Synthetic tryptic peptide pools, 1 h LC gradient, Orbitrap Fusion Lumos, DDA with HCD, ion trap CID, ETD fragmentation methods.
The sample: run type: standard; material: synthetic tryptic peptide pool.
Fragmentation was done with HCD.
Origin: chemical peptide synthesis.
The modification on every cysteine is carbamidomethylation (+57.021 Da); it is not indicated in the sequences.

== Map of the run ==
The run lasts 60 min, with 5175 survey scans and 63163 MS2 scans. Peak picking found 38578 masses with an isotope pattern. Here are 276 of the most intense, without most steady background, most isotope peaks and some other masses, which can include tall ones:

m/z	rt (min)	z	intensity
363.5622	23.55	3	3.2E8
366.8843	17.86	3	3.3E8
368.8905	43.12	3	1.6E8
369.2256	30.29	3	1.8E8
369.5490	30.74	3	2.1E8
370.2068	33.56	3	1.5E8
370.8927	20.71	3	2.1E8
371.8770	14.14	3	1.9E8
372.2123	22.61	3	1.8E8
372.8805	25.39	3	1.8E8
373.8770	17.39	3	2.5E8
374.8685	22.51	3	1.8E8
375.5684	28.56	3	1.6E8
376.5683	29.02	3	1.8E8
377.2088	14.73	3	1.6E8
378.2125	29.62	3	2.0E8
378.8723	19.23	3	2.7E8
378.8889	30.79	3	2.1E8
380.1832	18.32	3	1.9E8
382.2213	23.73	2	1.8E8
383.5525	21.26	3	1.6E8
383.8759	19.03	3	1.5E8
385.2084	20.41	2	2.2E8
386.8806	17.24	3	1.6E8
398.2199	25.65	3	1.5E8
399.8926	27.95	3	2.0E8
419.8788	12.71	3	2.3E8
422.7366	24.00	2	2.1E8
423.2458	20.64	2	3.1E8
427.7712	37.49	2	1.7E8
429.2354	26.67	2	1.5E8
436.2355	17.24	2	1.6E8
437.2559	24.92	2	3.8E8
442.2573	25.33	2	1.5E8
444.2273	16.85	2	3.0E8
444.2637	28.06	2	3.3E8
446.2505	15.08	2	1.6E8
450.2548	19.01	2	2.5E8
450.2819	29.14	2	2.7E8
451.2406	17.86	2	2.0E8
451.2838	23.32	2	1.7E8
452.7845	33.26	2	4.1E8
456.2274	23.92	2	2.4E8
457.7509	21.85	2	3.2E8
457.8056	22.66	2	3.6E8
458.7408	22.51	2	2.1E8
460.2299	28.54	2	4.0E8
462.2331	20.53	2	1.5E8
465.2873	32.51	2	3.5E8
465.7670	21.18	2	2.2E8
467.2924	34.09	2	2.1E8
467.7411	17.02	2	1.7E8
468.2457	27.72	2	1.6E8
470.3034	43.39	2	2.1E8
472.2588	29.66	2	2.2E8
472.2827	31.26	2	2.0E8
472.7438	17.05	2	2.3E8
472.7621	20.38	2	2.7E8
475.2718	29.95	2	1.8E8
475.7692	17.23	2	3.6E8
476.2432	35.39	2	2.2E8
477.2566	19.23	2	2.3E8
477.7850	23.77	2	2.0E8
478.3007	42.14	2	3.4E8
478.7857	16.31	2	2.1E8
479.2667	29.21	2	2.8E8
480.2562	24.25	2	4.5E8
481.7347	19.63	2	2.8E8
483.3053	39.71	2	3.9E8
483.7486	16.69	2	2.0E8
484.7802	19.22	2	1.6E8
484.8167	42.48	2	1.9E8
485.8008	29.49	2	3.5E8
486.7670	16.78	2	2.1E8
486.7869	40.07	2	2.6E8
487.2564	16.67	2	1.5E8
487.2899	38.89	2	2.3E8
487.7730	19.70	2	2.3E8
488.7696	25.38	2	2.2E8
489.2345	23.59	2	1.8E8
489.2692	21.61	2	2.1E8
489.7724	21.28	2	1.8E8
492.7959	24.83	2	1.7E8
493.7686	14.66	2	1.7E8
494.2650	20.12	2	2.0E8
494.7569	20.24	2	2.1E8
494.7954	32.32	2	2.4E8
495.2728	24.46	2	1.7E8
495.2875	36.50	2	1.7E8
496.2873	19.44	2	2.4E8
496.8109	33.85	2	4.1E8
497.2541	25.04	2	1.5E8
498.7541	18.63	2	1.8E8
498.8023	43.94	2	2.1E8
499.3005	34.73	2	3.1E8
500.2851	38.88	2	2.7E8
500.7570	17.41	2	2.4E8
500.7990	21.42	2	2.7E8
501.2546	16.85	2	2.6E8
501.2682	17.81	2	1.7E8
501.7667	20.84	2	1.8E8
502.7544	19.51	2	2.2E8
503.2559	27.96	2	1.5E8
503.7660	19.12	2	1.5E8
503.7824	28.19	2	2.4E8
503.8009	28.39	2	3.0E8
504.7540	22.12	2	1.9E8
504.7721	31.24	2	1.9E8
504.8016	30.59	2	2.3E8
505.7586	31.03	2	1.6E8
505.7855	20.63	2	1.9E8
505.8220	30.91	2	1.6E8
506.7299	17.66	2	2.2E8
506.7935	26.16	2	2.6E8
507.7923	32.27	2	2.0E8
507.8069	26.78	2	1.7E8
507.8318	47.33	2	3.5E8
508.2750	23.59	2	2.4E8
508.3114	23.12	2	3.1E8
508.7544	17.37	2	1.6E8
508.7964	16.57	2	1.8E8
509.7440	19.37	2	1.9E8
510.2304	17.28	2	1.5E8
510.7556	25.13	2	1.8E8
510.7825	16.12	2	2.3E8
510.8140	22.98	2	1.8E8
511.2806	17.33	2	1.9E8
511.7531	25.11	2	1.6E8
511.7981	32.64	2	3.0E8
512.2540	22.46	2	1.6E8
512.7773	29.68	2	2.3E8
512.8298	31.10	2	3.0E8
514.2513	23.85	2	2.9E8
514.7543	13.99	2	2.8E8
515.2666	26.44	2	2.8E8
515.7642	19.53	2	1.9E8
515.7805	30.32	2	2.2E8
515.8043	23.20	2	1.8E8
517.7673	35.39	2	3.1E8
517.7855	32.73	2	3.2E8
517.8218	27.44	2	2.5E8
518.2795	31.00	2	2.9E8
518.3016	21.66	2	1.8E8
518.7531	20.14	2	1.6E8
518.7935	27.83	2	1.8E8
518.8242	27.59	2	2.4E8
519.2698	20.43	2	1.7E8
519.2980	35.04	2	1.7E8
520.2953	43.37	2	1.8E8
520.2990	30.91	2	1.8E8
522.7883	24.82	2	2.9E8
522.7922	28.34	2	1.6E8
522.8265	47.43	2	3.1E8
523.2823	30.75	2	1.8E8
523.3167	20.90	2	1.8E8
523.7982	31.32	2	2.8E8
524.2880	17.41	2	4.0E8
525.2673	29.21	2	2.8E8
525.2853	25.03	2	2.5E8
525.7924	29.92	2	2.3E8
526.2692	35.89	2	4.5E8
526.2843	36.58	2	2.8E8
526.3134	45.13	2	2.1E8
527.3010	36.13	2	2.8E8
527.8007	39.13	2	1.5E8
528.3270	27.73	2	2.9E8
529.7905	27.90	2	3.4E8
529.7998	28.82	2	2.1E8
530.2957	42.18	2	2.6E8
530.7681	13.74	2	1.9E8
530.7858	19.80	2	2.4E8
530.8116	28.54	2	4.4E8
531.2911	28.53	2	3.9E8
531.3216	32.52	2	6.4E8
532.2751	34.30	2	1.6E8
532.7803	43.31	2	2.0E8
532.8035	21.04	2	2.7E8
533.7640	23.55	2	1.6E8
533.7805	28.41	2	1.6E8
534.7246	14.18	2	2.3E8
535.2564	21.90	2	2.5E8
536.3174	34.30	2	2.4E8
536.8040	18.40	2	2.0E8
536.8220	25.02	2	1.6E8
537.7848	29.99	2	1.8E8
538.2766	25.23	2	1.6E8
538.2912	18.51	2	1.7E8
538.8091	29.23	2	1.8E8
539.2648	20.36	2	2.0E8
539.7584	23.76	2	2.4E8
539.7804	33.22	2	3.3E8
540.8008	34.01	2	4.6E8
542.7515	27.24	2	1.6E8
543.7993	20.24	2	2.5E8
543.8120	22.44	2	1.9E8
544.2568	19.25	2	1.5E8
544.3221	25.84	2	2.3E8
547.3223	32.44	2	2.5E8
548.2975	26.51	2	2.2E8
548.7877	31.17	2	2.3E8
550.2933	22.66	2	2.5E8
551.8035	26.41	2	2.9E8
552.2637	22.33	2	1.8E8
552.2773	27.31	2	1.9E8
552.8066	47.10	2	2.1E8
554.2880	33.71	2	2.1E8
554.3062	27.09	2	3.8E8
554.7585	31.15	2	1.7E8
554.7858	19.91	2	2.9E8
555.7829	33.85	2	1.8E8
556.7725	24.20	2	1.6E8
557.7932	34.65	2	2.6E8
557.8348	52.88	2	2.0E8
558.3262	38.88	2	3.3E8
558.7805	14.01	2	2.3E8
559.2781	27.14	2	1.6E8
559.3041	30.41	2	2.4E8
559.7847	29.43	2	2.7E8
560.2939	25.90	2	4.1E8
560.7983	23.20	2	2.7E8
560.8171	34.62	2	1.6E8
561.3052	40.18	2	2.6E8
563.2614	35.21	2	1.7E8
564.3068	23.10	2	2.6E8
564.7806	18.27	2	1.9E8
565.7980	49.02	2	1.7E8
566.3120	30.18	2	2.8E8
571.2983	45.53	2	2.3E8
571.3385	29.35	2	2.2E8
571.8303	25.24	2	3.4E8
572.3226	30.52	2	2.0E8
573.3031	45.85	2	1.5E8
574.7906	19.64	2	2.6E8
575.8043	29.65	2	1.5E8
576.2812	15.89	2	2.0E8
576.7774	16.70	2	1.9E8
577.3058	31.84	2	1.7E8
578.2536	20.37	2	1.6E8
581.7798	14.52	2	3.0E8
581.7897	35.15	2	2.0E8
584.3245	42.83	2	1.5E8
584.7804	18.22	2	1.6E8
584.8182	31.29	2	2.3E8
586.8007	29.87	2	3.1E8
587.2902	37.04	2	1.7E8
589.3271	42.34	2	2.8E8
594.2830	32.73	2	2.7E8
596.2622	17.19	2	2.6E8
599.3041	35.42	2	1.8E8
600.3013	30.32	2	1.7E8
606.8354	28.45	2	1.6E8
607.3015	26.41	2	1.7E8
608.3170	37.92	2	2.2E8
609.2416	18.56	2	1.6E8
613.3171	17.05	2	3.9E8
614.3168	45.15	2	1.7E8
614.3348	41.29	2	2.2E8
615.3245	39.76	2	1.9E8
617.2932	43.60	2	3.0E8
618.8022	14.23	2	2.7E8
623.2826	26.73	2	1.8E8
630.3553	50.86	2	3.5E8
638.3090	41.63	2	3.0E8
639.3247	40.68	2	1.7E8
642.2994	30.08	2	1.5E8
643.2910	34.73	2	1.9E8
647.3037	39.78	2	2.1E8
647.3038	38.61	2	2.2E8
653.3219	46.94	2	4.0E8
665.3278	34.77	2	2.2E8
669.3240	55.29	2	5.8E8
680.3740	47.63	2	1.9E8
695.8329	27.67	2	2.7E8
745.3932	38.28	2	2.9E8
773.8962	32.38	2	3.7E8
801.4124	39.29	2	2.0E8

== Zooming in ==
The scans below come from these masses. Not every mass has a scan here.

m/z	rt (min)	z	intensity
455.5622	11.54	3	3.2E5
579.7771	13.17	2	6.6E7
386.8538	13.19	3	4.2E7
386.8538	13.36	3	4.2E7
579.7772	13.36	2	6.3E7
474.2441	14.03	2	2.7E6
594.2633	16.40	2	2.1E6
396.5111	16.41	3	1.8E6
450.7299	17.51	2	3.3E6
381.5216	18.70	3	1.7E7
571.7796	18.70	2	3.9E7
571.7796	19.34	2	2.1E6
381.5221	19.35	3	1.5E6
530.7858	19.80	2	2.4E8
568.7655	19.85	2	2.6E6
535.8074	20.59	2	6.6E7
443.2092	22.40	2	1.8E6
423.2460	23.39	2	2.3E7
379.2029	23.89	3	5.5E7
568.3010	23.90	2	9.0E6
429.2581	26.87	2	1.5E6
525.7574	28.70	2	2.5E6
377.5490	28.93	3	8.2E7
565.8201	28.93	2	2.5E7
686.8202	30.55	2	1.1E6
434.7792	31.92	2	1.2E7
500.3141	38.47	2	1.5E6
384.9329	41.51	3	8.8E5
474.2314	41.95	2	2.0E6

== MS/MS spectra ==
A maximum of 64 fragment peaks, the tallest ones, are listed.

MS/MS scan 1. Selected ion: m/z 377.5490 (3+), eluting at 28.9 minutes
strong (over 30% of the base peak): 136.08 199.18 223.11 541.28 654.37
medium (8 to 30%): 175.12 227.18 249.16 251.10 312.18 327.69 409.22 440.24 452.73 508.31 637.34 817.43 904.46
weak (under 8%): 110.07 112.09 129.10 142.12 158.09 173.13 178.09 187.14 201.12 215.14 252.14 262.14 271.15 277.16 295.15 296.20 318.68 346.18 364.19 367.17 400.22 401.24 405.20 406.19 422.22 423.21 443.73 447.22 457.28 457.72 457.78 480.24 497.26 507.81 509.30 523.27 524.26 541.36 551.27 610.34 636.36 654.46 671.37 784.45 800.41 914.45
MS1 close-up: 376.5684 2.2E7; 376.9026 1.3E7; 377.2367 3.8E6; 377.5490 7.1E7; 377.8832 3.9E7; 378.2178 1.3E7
Best match: LLSYLTQHR
Confidence: 99%
Peak assignments:
110.07 → imm(H)
112.09 → imm(R-17)
136.08 → imm(Y)
158.09 → y1-17
173.13 → int. LS-28
175.12 → y1
187.14 → int. LT-28
199.18 → a2
201.12 → int. LS
215.14 → int. LT
223.11 → int. SY-28
227.18 → b2
249.16 → int. YL-28
251.10 → int. SY
262.14 → y4-18^2+
271.15 → y4^2+
277.16 → int. YL
295.15 → y2-17
296.20 → b3-18
312.18 → y2
318.68 → y5-18^2+
327.69 → y5^2+
346.18 → int. LSY-18
364.19 → int. LSY
367.17 → int. TQH
400.22 → y6-18^2+
409.22 → y6^2+
422.22 → y3-18
423.21 → y3-17
440.24 → y3
443.73 → y7-18^2+
452.73 → y7^2+
523.27 → y4-18
524.26 → y4-17
541.28 → y4
636.36 → y5-18
637.34 → y5-17
654.37 → y5
800.41 → y6-17
817.43 → y6
904.46 → y7

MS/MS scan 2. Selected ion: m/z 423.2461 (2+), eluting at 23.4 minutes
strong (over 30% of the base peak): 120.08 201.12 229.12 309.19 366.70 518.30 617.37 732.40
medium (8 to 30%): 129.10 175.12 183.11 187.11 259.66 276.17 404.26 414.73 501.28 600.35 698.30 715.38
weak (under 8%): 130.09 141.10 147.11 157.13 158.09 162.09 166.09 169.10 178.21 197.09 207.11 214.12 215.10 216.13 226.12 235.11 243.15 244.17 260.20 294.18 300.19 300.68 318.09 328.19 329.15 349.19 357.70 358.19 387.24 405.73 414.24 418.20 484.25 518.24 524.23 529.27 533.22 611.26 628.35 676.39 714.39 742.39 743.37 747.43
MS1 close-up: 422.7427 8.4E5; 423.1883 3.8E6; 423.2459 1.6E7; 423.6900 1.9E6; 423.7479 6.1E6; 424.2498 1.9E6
Best match: LDVNKTR
Confidence: 60%
Alternative assignments: IDVNKTR (prob. 40%)
The sequence fits with Ile and with Leu.
Peak assignments, taking the likeliest candidate:
158.09 → y1-17
175.12 → y1
187.11 → int. DV-28
201.12 → a2
214.12 → int. VN
215.10 → int. DV
229.12 → b2
243.15 → int. NK
259.66 → y4^2+
276.17 → y2
300.68 → y5-17^2+
309.19 → y5^2+
328.19 → b3
329.15 → int. DVN
357.70 → y6-18^2+
358.19 → y6-17^2+
366.70 → y6^2+
387.24 → y3-17
404.26 → y3
414.24 → prec-18^2+
414.73 → prec-17^2+
501.28 → y4-17
518.30 → y4
600.35 → y5-17
617.37 → y5
714.39 → y6-18
715.38 → y6-17
732.40 → y6

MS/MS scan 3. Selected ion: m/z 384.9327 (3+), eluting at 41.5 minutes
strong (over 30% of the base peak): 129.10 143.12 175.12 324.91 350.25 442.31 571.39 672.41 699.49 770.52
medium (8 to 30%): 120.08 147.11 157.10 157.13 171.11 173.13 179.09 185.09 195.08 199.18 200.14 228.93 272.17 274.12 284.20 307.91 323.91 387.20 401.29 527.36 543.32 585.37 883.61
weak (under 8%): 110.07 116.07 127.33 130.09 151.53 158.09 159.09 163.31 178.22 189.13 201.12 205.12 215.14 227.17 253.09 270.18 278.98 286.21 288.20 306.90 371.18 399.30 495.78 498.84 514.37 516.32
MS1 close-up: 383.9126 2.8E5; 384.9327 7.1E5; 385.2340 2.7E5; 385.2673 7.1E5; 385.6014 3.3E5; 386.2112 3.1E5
Best match: VGILAKGLLLR
Confidence: 99%
Peak assignments:
129.10 → a2
143.12 → int. GI-28
157.10 → b2
158.09 → y1-17
171.11 → int. GI
175.12 → y1
199.18 → int. IL-28
200.14 → int. AK
227.17 → int. IL
270.18 → b3
284.20 → int. GIL
288.20 → y2
350.25 → y6^2+
401.29 → y3
442.31 → y8^2+
498.84 → y9^2+
514.37 → y4
527.36 → y10^2+
571.39 → y5
699.49 → y6
770.52 → y7
883.61 → y8

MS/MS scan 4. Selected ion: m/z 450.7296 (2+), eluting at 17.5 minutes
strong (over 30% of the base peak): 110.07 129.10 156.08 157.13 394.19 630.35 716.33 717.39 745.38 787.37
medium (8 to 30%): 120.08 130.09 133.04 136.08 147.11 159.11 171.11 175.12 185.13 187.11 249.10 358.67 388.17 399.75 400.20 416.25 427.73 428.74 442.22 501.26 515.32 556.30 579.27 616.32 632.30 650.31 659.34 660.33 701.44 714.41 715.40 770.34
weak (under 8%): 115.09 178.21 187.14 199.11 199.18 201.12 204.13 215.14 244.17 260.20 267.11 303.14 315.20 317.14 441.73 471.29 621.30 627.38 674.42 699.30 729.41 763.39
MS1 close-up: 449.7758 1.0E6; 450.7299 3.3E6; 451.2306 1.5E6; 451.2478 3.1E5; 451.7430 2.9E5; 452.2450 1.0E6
Best match: LACRPFH
Confidence: 99%
Peak assignments:
110.07 → imm(H)
120.08 → imm(F)
133.04 → imm(C(cam))
156.08 → y1
157.13 → a2
185.13 → b2
303.14 → y2
317.14 → int. CR
358.67 → y5^2+
388.17 → int. ACR
394.19 → y6^2+
400.20 → y3
441.73 → prec-18^2+
501.26 → b4
556.30 → y4
699.30 → y5-17
716.33 → y5
717.39 → a6
745.38 → b6
770.34 → y6-17
787.37 → y6

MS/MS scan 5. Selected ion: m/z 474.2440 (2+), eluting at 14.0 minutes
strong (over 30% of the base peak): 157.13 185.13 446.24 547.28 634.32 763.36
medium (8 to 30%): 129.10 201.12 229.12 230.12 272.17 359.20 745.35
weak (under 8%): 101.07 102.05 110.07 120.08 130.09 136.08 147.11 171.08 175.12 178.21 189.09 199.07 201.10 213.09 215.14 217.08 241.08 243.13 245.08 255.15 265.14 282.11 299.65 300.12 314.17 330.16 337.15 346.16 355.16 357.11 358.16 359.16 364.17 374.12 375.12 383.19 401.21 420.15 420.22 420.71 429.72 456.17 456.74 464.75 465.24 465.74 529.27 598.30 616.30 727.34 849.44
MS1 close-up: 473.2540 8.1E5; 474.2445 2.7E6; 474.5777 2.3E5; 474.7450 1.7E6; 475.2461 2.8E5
Best match: ALESTSSPR
Confidence: 99%
Peak assignments:
102.05 → imm(E)
157.13 → a2
171.08 → int. ST-18
175.12 → y1
185.13 → b2
189.09 → int. ST
199.07 → int. ES-18
215.14 → int. LE-28
217.08 → int. ES
243.13 → int. LE
255.15 → y2-17
265.14 → y5-18^2+
272.17 → y2
314.17 → b3
330.16 → int. LES
359.20 → y3
383.19 → b4-18
401.21 → b4
429.72 → y8-18^2+
446.24 → y4
465.24 → prec-18^2+
465.74 → prec-18^2+ M+1
529.27 → y5-18
547.28 → y5
616.30 → y6-18
634.32 → y6
745.35 → y7-18
763.36 → y7

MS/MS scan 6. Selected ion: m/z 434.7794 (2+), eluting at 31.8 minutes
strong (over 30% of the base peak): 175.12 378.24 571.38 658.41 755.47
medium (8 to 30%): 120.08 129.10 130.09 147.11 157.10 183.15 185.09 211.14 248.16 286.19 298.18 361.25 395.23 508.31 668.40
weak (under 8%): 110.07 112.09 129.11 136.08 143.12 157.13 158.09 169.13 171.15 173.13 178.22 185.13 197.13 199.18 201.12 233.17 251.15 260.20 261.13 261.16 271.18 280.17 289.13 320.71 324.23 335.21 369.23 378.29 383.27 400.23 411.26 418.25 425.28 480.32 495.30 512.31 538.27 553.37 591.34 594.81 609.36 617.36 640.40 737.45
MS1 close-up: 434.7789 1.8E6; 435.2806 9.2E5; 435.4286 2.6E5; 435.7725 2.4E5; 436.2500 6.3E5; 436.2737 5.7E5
Best match: LPSPLITK
Confidence: 99%
Peak assignments:
129.10 → y1-18
130.09 → y1-17
147.11 → y1
157.10 → int. PS-28
183.15 → a2
185.09 → int. PS
211.14 → b2
248.16 → y2
280.17 → b3-18
286.19 → y5^2+
298.18 → b3
320.71 → y6-18^2+
324.23 → int. PLI
361.25 → y3
369.23 → y7-18^2+
378.24 → y7^2+
395.23 → b4
411.26 → int. SPLI
425.28 → int. PLIT
480.32 → a5
508.31 → b5
553.37 → y5-18
571.38 → y5
609.36 → int. PSPLIT
640.40 → y6-18
658.41 → y6
737.45 → y7-18
755.47 → y7

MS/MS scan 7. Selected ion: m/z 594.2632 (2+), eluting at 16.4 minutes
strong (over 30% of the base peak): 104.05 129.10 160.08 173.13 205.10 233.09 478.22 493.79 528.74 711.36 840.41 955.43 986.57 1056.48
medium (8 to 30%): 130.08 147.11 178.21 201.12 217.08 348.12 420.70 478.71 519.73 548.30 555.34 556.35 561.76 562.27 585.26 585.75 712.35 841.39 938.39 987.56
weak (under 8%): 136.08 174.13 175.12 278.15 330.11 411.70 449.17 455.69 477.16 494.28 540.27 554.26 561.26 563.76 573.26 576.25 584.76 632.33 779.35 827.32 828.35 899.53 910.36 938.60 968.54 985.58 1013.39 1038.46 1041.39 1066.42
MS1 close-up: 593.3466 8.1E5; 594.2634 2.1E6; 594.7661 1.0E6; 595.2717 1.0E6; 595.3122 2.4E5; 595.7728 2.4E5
Best match: MTDEYNRMK
Confidence: 99%
Peak assignments:
104.05 → imm(M)
129.10 → y1-18
130.08 → y1-17
136.08 → imm(Y)
147.11 → y1
205.10 → a2
217.08 → int. TD
233.09 → b2
278.15 → y2
330.11 → b3-18
348.12 → b3
411.70 → y6-18^2+
420.70 → y6^2+
449.17 → a4
455.69 → b7^2+
477.16 → b4
478.22 → y7^2+
478.71 → y7^2+ M+1
519.73 → y8-18^2+
528.74 → y8^2+
548.30 → y4
585.26 → prec-18^2+
585.75 → prec-17^2+
711.36 → y5
840.41 → y6
910.36 → b7
938.39 → y7-17
955.43 → y7
1038.46 → y8-18
1041.39 → b8
1056.48 → y8

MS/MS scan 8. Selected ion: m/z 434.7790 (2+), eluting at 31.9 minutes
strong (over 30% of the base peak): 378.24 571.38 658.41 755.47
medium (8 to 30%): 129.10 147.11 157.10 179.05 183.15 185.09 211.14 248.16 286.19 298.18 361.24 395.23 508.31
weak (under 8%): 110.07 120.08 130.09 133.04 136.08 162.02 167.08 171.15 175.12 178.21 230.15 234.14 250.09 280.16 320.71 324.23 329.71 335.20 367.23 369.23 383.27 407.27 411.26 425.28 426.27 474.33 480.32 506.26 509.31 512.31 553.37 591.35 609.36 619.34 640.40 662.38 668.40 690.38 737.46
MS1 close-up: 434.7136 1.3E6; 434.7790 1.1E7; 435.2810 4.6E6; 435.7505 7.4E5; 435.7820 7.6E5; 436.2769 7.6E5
Same precursor as scan 6 and at about the same time. The peaks in common include that scan's y1, y2, y3, y5, y5^2+, y6, y7 and y7^2+.
Best match: LPSPLITK
Confidence: 99%
Peak assignments:
129.10 → y1-18
130.09 → y1-17
147.11 → y1
157.10 → int. PS-28
167.08 → int. PS-18
183.15 → a2
185.09 → int. PS
211.14 → b2
230.15 → y2-18
248.16 → y2
280.16 → b3-18
286.19 → y5^2+
298.18 → b3
320.71 → y6-18^2+
324.23 → int. PLI
329.71 → y6^2+
361.24 → y3
367.23 → a4
369.23 → y7-18^2+
378.24 → y7^2+
395.23 → b4
411.26 → int. SPLI
425.28 → int. PLIT
426.27 → int. PLIT M+1
474.33 → y4
480.32 → a5
508.31 → b5
509.31 → b5 M+1
553.37 → y5-18
571.38 → y5
609.36 → int. PSPLIT
640.40 → y6-18
658.41 → y6
737.46 → y7-18
755.47 → y7

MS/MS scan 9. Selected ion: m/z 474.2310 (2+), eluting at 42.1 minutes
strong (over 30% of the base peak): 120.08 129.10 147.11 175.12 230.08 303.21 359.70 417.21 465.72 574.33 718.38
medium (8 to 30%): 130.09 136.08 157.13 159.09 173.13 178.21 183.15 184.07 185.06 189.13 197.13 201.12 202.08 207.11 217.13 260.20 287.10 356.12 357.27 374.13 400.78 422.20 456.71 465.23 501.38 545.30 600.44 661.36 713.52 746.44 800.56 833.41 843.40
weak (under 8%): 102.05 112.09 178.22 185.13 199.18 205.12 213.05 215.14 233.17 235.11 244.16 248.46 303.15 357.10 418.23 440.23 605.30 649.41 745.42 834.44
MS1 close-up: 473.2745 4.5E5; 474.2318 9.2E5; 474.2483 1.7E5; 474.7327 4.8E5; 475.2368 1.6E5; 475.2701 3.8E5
Best match: NDGSVGDKR
Confidence: 95%
Peak assignments:
112.09 → imm(R-17)
175.12 → y1
202.08 → a2
213.05 → b2-17
230.08 → b2
287.10 → b3
303.21 → y2
356.12 → b4-18
357.10 → b4-17
359.70 → y7^2+
374.13 → b4
417.21 → y8^2+
465.23 → prec-18^2+
465.72 → prec-17^2+
574.33 → y5
661.36 → y6
718.38 → y7
833.41 → y8

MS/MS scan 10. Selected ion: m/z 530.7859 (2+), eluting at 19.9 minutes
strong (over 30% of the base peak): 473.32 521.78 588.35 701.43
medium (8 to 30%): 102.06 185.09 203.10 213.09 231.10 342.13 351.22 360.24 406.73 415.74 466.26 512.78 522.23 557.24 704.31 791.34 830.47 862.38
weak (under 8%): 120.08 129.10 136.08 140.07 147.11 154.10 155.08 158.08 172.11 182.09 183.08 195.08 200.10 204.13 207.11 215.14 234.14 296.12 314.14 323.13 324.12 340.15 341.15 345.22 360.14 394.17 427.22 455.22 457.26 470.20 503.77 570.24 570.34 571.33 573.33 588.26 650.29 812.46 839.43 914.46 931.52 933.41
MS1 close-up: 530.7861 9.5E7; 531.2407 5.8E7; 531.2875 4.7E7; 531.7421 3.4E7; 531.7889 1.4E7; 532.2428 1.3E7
Best match: ETELDIRGK
Confidence: 99%
Peak assignments:
102.06 → a1
129.10 → y1-18
147.11 → y1
203.10 → a2
204.13 → y2
213.09 → b2-18
231.10 → b2
342.13 → b3-18
351.22 → y6^2+
360.14 → b3
360.24 → y3
406.73 → y7-18^2+
415.74 → y7^2+
455.22 → b4-18
457.26 → y8-18^2+
466.26 → y8^2+
473.32 → y4
521.78 → prec-18^2+
570.24 → b5-18
570.34 → y5-18
571.33 → y5-17
588.35 → y5
701.43 → y6
812.46 → y7-18
830.47 → y7
839.43 → b7-18
914.46 → b8
931.52 → y8

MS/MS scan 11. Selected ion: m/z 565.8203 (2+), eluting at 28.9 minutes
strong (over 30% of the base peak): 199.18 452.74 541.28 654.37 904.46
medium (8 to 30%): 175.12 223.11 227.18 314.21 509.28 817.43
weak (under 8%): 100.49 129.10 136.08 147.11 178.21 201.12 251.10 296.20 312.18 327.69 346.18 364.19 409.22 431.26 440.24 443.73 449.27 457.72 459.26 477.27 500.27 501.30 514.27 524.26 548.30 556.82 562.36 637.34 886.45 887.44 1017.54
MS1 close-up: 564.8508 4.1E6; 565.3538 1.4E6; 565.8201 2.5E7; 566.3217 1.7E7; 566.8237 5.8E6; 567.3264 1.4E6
The same neutral mass as scan 1, in a different charge state and at about the same time. The peaks in common include scan 1's y3, y4, y5, y5^2+, y6, y6^2+, y7 and y7^2+.
Best match: LLSYLTQHR
Confidence: 99%
Peak assignments:
136.08 → imm(Y)
175.12 → y1
199.18 → a2
201.12 → int. LS
223.11 → int. SY-28
227.18 → b2
251.10 → int. SY
296.20 → b3-18
312.18 → y2
314.21 → b3
327.69 → y5^2+
346.18 → int. LSY-18
364.19 → int. LSY
409.22 → y6^2+
440.24 → y3
443.73 → y7-18^2+
449.27 → a4
452.74 → y7^2+
459.26 → b4-18
477.27 → b4
500.27 → y8-18^2+
509.28 → y8^2+
524.26 → y4-17
541.28 → y4
556.82 → prec-18^2+
637.34 → y5-17
654.37 → y5
817.43 → y6
886.45 → y7-18
887.44 → y7-17
904.46 → y7
1017.54 → y8

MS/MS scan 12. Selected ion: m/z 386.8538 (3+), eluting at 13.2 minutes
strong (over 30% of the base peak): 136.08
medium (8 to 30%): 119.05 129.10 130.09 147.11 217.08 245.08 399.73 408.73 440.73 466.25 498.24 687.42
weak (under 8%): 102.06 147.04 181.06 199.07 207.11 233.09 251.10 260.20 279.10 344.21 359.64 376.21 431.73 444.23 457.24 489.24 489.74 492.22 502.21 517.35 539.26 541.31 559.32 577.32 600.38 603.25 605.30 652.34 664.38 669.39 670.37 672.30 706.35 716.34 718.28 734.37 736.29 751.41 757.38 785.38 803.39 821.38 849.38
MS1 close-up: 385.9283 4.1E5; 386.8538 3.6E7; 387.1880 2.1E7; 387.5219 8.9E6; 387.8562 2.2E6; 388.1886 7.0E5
Best match: YDESM(+15.99)RTIK
Confidence: 99%
Peak assignments:
102.06 → imm(E)
129.10 → y1-18
130.09 → y1-17
136.08 → imm(Y)
147.11 → y1
199.07 → int. ES-18
217.08 → int. ES
245.08 → int. DE
251.10 → a2
260.20 → y2
279.10 → b2
344.21 → y6-64^2+
376.21 → y6^2+
408.73 → y7-64^2+
431.73 → y7-18^2+
440.73 → y7^2+
466.25 → y8-64^2+
489.24 → y8-18^2+
489.74 → y8-17^2+
492.22 → int. SM(+15.99)RT
498.24 → y8^2+
517.35 → y4
600.38 → y5-64
664.38 → y5
687.42 → y6-64
751.41 → y6

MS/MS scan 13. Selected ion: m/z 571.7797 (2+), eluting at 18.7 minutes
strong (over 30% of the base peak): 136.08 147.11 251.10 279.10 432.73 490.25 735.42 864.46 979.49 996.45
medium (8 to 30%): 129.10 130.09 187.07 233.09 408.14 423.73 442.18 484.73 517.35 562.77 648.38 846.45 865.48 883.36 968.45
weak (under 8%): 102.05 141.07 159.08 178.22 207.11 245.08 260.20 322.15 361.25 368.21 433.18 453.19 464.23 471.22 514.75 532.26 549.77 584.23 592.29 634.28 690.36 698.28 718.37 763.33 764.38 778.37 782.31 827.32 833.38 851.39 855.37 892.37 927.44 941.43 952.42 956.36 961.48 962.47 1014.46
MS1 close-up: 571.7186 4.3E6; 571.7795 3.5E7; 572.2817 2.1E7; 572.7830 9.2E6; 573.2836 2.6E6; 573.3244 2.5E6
Relative to scan 12, the neutral mass is about 15.99 Da lighter. Recurring here: scan 12's b2, y1, y2 and y4. Moved by the same mass, divided by the ion's charge: scan 12's y5 to 648.38, y6 to 735.42, y6^2+ to 368.21, y7^2+ to 432.73, y8^2+ to 490.25.
Best match: YDESMRTIK
Confidence: 99%
Peak assignments:
102.05 → imm(E)
129.10 → y1-18
130.09 → y1-17
136.08 → imm(Y)
147.11 → y1
245.08 → int. DE
251.10 → a2
260.20 → y2
279.10 → b2
361.25 → y3
368.21 → y6^2+
408.14 → b3
423.73 → y7-18^2+
432.73 → y7^2+
433.18 → b7-18^2+
442.18 → b7^2+
490.25 → y8^2+
517.35 → y4
562.77 → prec-18^2+
648.38 → y5
735.42 → y6
782.31 → b6
846.45 → y7-18
855.37 → a7
864.46 → y7
865.48 → y7 M+1
883.36 → b7
961.48 → y8-18
962.47 → y8-18 M+1
968.45 → a8
979.49 → y8
996.45 → b8

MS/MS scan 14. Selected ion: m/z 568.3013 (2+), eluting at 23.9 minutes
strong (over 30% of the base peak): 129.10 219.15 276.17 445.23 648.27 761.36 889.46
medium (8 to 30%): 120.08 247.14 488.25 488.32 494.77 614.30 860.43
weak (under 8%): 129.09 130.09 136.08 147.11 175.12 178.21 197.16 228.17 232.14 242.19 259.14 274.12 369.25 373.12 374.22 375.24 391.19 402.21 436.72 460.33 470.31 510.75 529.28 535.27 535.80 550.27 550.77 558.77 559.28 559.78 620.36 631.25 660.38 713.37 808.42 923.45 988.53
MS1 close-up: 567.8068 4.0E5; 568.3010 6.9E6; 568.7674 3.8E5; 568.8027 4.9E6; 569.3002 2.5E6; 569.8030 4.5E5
Best match: FVKLCPDTR
Confidence: 99%
Peak assignments:
120.08 → imm(F)
175.12 → y1
219.15 → a2
228.17 → int. VK
242.19 → int. KL
247.14 → b2
259.14 → y2-17
274.12 → int. LC
276.17 → y2
373.12 → int. CPD
375.24 → b3
391.19 → y3
402.21 → int. KLC
436.72 → y7-17^2+
445.23 → y7^2+
460.33 → a4
470.31 → b4-18
488.25 → y4
488.32 → b4
494.77 → y8^2+
631.25 → y5-17
761.36 → y6
860.43 → b7
889.46 → y7
988.53 → y8

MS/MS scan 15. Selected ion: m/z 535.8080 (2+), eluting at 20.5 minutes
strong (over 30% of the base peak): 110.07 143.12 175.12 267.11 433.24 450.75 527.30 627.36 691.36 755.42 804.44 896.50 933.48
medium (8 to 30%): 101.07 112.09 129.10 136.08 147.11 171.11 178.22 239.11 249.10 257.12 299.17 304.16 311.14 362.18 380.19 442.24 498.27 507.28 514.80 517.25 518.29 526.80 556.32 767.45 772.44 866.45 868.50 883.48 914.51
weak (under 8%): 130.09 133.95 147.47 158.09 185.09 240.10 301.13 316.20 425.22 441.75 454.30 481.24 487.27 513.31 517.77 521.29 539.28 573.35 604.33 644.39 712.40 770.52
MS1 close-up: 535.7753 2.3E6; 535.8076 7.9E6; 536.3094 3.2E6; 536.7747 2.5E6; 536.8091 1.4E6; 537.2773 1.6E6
Best match: unidentified
Several fragments fit a peptide of similar m/z: GIQQALRER/2 at m/z 535.81, with b2 171.11, y1 175.12, b3 299.17, y2 304.16, b5 498.27, y4 573.35, y5 644.39, b7 767.45, y6 772.44, b8 896.50

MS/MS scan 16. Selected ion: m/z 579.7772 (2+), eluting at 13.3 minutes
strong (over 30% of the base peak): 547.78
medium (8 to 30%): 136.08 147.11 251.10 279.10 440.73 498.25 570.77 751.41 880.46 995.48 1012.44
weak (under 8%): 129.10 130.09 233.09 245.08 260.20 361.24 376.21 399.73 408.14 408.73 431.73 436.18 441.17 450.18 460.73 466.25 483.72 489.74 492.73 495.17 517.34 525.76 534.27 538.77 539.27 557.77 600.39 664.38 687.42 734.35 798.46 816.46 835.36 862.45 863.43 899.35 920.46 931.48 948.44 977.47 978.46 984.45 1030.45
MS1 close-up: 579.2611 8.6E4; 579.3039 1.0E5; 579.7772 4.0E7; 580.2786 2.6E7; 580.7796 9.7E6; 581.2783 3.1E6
The same neutral mass as scan 12, in a different charge state and at about the same time. Shared peaks include scan 12's y1, y2, y4, y5, y6, y6^2+, y7^2+ and y8^2+.
Best match: YDESM(+15.99)RTIK
Confidence: 99%
Peak assignments:
129.10 → y1-18
130.09 → y1-17
136.08 → imm(Y)
147.11 → y1
245.08 → int. DE
251.10 → a2
260.20 → y2
279.10 → b2
361.24 → y3
376.21 → y6^2+
408.14 → b3
408.73 → y7-64^2+
431.73 → y7-18^2+
440.73 → y7^2+
441.17 → b7-18^2+
450.18 → b7^2+
466.25 → y8-64^2+
495.17 → b4
498.25 → y8^2+
517.34 → y4
547.78 → prec-64^2+
570.77 → prec-18^2+
600.39 → y5-64
664.38 → y5
687.42 → y6-64
751.41 → y6
816.46 → y7-64
835.36 → b7-64
862.45 → y7-18
863.43 → y7-17
880.46 → y7
899.35 → b7
931.48 → y8-64
948.44 → b8-64
977.47 → y8-18
978.46 → y8-17
984.45 → a8
995.48 → y8
1012.44 → b8

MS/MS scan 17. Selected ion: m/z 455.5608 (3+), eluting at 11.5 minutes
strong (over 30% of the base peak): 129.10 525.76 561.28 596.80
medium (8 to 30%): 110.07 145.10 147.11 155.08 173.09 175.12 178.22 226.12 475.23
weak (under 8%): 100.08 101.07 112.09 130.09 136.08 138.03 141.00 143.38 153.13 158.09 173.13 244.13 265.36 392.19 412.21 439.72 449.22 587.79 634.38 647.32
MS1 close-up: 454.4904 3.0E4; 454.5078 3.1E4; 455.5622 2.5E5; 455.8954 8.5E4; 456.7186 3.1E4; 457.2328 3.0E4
Best match: ATAATAMNQRSSR
Confidence: 95%
Peak assignments:
101.07 → imm(Q)
112.09 → imm(R-17)
145.10 → a2
155.08 → b2-18
158.09 → y1-17
173.09 → b2
175.12 → y1
226.12 → b3-18
244.13 → b3
439.72 → y7^2+
475.23 → y8^2+
525.76 → y9^2+
561.28 → y10^2+
587.79 → y11-18^2+
596.80 → y11^2+
647.32 → y12^2+

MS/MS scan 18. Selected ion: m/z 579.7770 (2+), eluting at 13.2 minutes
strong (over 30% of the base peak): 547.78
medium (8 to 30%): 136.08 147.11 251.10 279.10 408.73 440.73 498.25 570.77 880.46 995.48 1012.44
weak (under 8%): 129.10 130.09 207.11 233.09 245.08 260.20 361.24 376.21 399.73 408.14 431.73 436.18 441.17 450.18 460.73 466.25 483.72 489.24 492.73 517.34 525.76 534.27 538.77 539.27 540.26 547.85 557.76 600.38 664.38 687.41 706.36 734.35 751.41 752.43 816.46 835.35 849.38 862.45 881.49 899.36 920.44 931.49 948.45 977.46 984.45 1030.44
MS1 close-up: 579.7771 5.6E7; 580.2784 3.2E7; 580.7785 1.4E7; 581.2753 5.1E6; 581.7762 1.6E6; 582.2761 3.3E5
The same neutral mass as scan 12, in a different charge state and at about the same time. The peaks in common include scan 12's y1, y2, y4, y5, y6, y6^2+, y7^2+ and y8^2+.
Best match: YDESM(+15.99)RTIK
Confidence: 99%
Peak assignments:
129.10 → y1-18
130.09 → y1-17
136.08 → imm(Y)
147.11 → y1
245.08 → int. DE
251.10 → a2
260.20 → y2
279.10 → b2
361.24 → y3
376.21 → y6^2+
408.14 → b3
408.73 → y7-64^2+
431.73 → y7-18^2+
440.73 → y7^2+
441.17 → b7-18^2+
450.18 → b7^2+
466.25 → y8-64^2+
489.24 → y8-18^2+
498.25 → y8^2+
517.34 → y4
547.78 → prec-64^2+
570.77 → prec-18^2+
600.38 → y5-64
664.38 → y5
687.41 → y6-64
751.41 → y6
752.43 → y6 M+1
816.46 → y7-64
835.35 → b7-64
862.45 → y7-18
880.46 → y7
899.36 → b7
931.49 → y8-64
948.45 → b8-64
977.46 → y8-18
984.45 → a8
995.48 → y8
1012.44 → b8

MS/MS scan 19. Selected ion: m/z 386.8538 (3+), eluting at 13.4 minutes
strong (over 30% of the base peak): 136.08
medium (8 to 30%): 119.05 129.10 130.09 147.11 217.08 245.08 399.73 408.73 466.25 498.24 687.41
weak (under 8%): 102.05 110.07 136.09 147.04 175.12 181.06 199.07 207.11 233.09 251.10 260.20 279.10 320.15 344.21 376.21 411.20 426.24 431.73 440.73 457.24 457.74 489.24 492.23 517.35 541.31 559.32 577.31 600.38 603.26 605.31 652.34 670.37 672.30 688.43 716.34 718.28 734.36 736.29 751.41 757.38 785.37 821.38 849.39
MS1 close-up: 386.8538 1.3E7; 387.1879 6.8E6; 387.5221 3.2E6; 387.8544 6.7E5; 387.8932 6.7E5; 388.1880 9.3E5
The same precursor as scan 12 and at about the same time. Recurring here: that scan's b2, y1, y2, y4, y6, y6^2+, y7^2+ and y8^2+.
Best match: YDESM(+15.99)RTIK
Confidence: 99%
Peak assignments:
102.05 → imm(E)
129.10 → y1-18
130.09 → y1-17
136.08 → imm(Y)
147.11 → y1
199.07 → int. ES-18
217.08 → int. ES
245.08 → int. DE
251.10 → a2
260.20 → y2
279.10 → b2
344.21 → y6-64^2+
376.21 → y6^2+
408.73 → y7-64^2+
431.73 → y7-18^2+
440.73 → y7^2+
466.25 → y8-64^2+
489.24 → y8-18^2+
492.23 → int. SM(+15.99)RT
498.24 → y8^2+
517.35 → y4
600.38 → y5-64
687.41 → y6-64
751.41 → y6

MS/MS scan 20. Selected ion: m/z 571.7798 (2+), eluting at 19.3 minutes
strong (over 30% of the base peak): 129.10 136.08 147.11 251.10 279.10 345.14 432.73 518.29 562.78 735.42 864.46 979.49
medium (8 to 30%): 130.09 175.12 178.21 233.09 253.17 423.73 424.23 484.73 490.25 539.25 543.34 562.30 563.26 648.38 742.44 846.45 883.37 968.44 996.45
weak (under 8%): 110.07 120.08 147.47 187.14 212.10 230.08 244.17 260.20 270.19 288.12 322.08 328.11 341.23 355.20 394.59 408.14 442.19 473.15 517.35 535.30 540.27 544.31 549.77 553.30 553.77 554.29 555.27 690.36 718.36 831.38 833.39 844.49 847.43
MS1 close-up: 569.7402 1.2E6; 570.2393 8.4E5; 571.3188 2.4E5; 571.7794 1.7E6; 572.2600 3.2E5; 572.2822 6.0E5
The same precursor as scan 13. The peaks in common include scan 13's y2, y4, y5, y6, y7, y7^2+, y8 and y8^2+.
Best match: YDESMRTIK
Confidence: 99%
Peak assignments:
129.10 → y1-18
130.09 → y1-17
136.08 → imm(Y)
147.11 → y1
251.10 → a2
260.20 → y2
279.10 → b2
408.14 → b3
423.73 → y7-18^2+
424.23 → y7-18^2+ M+1
432.73 → y7^2+
442.19 → b7^2+
490.25 → y8^2+
517.35 → y4
562.78 → prec-18^2+
563.26 → prec-17^2+
648.38 → y5
735.42 → y6
846.45 → y7-18
847.43 → y7-17
864.46 → y7
883.37 → b7
968.44 → a8
979.49 → y8
996.45 → b8

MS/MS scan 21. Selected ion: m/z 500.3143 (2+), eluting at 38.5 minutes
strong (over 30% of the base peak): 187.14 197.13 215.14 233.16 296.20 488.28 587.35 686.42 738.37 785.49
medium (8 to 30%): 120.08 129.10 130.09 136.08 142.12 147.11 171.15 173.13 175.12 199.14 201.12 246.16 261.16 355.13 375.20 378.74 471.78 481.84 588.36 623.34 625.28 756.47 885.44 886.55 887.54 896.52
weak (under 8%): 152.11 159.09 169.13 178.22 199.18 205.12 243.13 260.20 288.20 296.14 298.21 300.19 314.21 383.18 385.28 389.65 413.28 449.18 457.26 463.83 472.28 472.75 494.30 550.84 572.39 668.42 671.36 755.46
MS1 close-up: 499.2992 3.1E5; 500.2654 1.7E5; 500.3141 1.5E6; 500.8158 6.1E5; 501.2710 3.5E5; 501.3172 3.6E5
Best match: LTVVVLEAR
Confidence: 99%
Peak assignments:
171.15 → int. VV-28
173.13 → int. TV-28
175.12 → y1
187.14 → a2
197.13 → b2-18
199.14 → int. VV
201.12 → int. TV
215.14 → b2
243.13 → int. LE
246.16 → y2
296.20 → b3-18
298.21 → int. VVV
300.19 → int. TVV
314.21 → b3
375.20 → y3
385.28 → a4
413.28 → b4
488.28 → y4
587.35 → y5
588.36 → y5 M+1
686.42 → y6
785.49 → y7

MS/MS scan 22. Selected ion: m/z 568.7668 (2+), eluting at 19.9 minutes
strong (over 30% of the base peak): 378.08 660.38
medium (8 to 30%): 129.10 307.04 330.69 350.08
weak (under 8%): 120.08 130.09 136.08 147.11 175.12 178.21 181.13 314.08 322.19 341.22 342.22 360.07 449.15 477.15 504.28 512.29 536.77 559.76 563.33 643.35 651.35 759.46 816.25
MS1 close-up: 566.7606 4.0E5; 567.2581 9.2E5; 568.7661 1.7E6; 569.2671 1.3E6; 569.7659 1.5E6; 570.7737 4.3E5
Best match: no peptide assigned

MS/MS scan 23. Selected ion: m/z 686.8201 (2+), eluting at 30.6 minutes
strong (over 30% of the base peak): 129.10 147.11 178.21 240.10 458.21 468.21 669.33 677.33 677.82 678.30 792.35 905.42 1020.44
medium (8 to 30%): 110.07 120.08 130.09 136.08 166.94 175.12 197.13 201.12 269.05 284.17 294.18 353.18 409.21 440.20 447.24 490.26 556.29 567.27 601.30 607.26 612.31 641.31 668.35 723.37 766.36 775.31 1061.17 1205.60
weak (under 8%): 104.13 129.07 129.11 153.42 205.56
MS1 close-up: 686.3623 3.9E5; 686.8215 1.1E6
Best match: (-17.03)-QQLDLNACYHK
Confidence: 99%
Peak assignments:
110.07 → imm(H)
129.10 → y1-18
130.09 → y1-17
136.08 → imm(Y)
147.11 → y1
240.10 → b2
284.17 → y2
353.18 → b3
447.24 → y3
468.21 → b4
567.27 → y9^2+
607.26 → y4
677.33 → b6-18
677.82 → prec-18^2+
678.30 → y5
766.36 → b7
775.31 → y6-17
792.35 → y6
905.42 → y7
1020.44 → y8

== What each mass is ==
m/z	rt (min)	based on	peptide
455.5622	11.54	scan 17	ATAATAMNQRSSR
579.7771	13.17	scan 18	YDESM(+15.99)RTIK
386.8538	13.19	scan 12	YDESM(+15.99)RTIK
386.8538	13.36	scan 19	YDESM(+15.99)RTIK
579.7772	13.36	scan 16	YDESM(+15.99)RTIK
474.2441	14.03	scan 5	ALESTSSPR
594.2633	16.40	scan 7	MTDEYNRMK
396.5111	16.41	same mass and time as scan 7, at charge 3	MTDEYNRMK
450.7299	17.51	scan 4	LACRPFH
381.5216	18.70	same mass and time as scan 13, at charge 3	YDESMRTIK
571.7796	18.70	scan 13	YDESMRTIK
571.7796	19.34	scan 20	YDESMRTIK
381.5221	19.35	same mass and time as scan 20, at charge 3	YDESMRTIK
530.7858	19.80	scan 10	ETELDIRGK
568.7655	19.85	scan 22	unknown
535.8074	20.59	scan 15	unknown
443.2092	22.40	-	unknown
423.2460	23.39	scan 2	LDVNKTR (I or L uncertain)
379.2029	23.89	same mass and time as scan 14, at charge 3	FVKLCPDTR
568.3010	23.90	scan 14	FVKLCPDTR
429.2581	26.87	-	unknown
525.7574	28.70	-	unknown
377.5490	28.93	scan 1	LLSYLTQHR
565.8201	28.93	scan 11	LLSYLTQHR
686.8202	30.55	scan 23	(-17.03)-QQLDLNACYHK
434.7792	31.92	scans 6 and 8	LPSPLITK
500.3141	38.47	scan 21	LTVVVLEAR
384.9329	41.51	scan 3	VGILAKGLLLR
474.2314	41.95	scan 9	NDGSVGDKR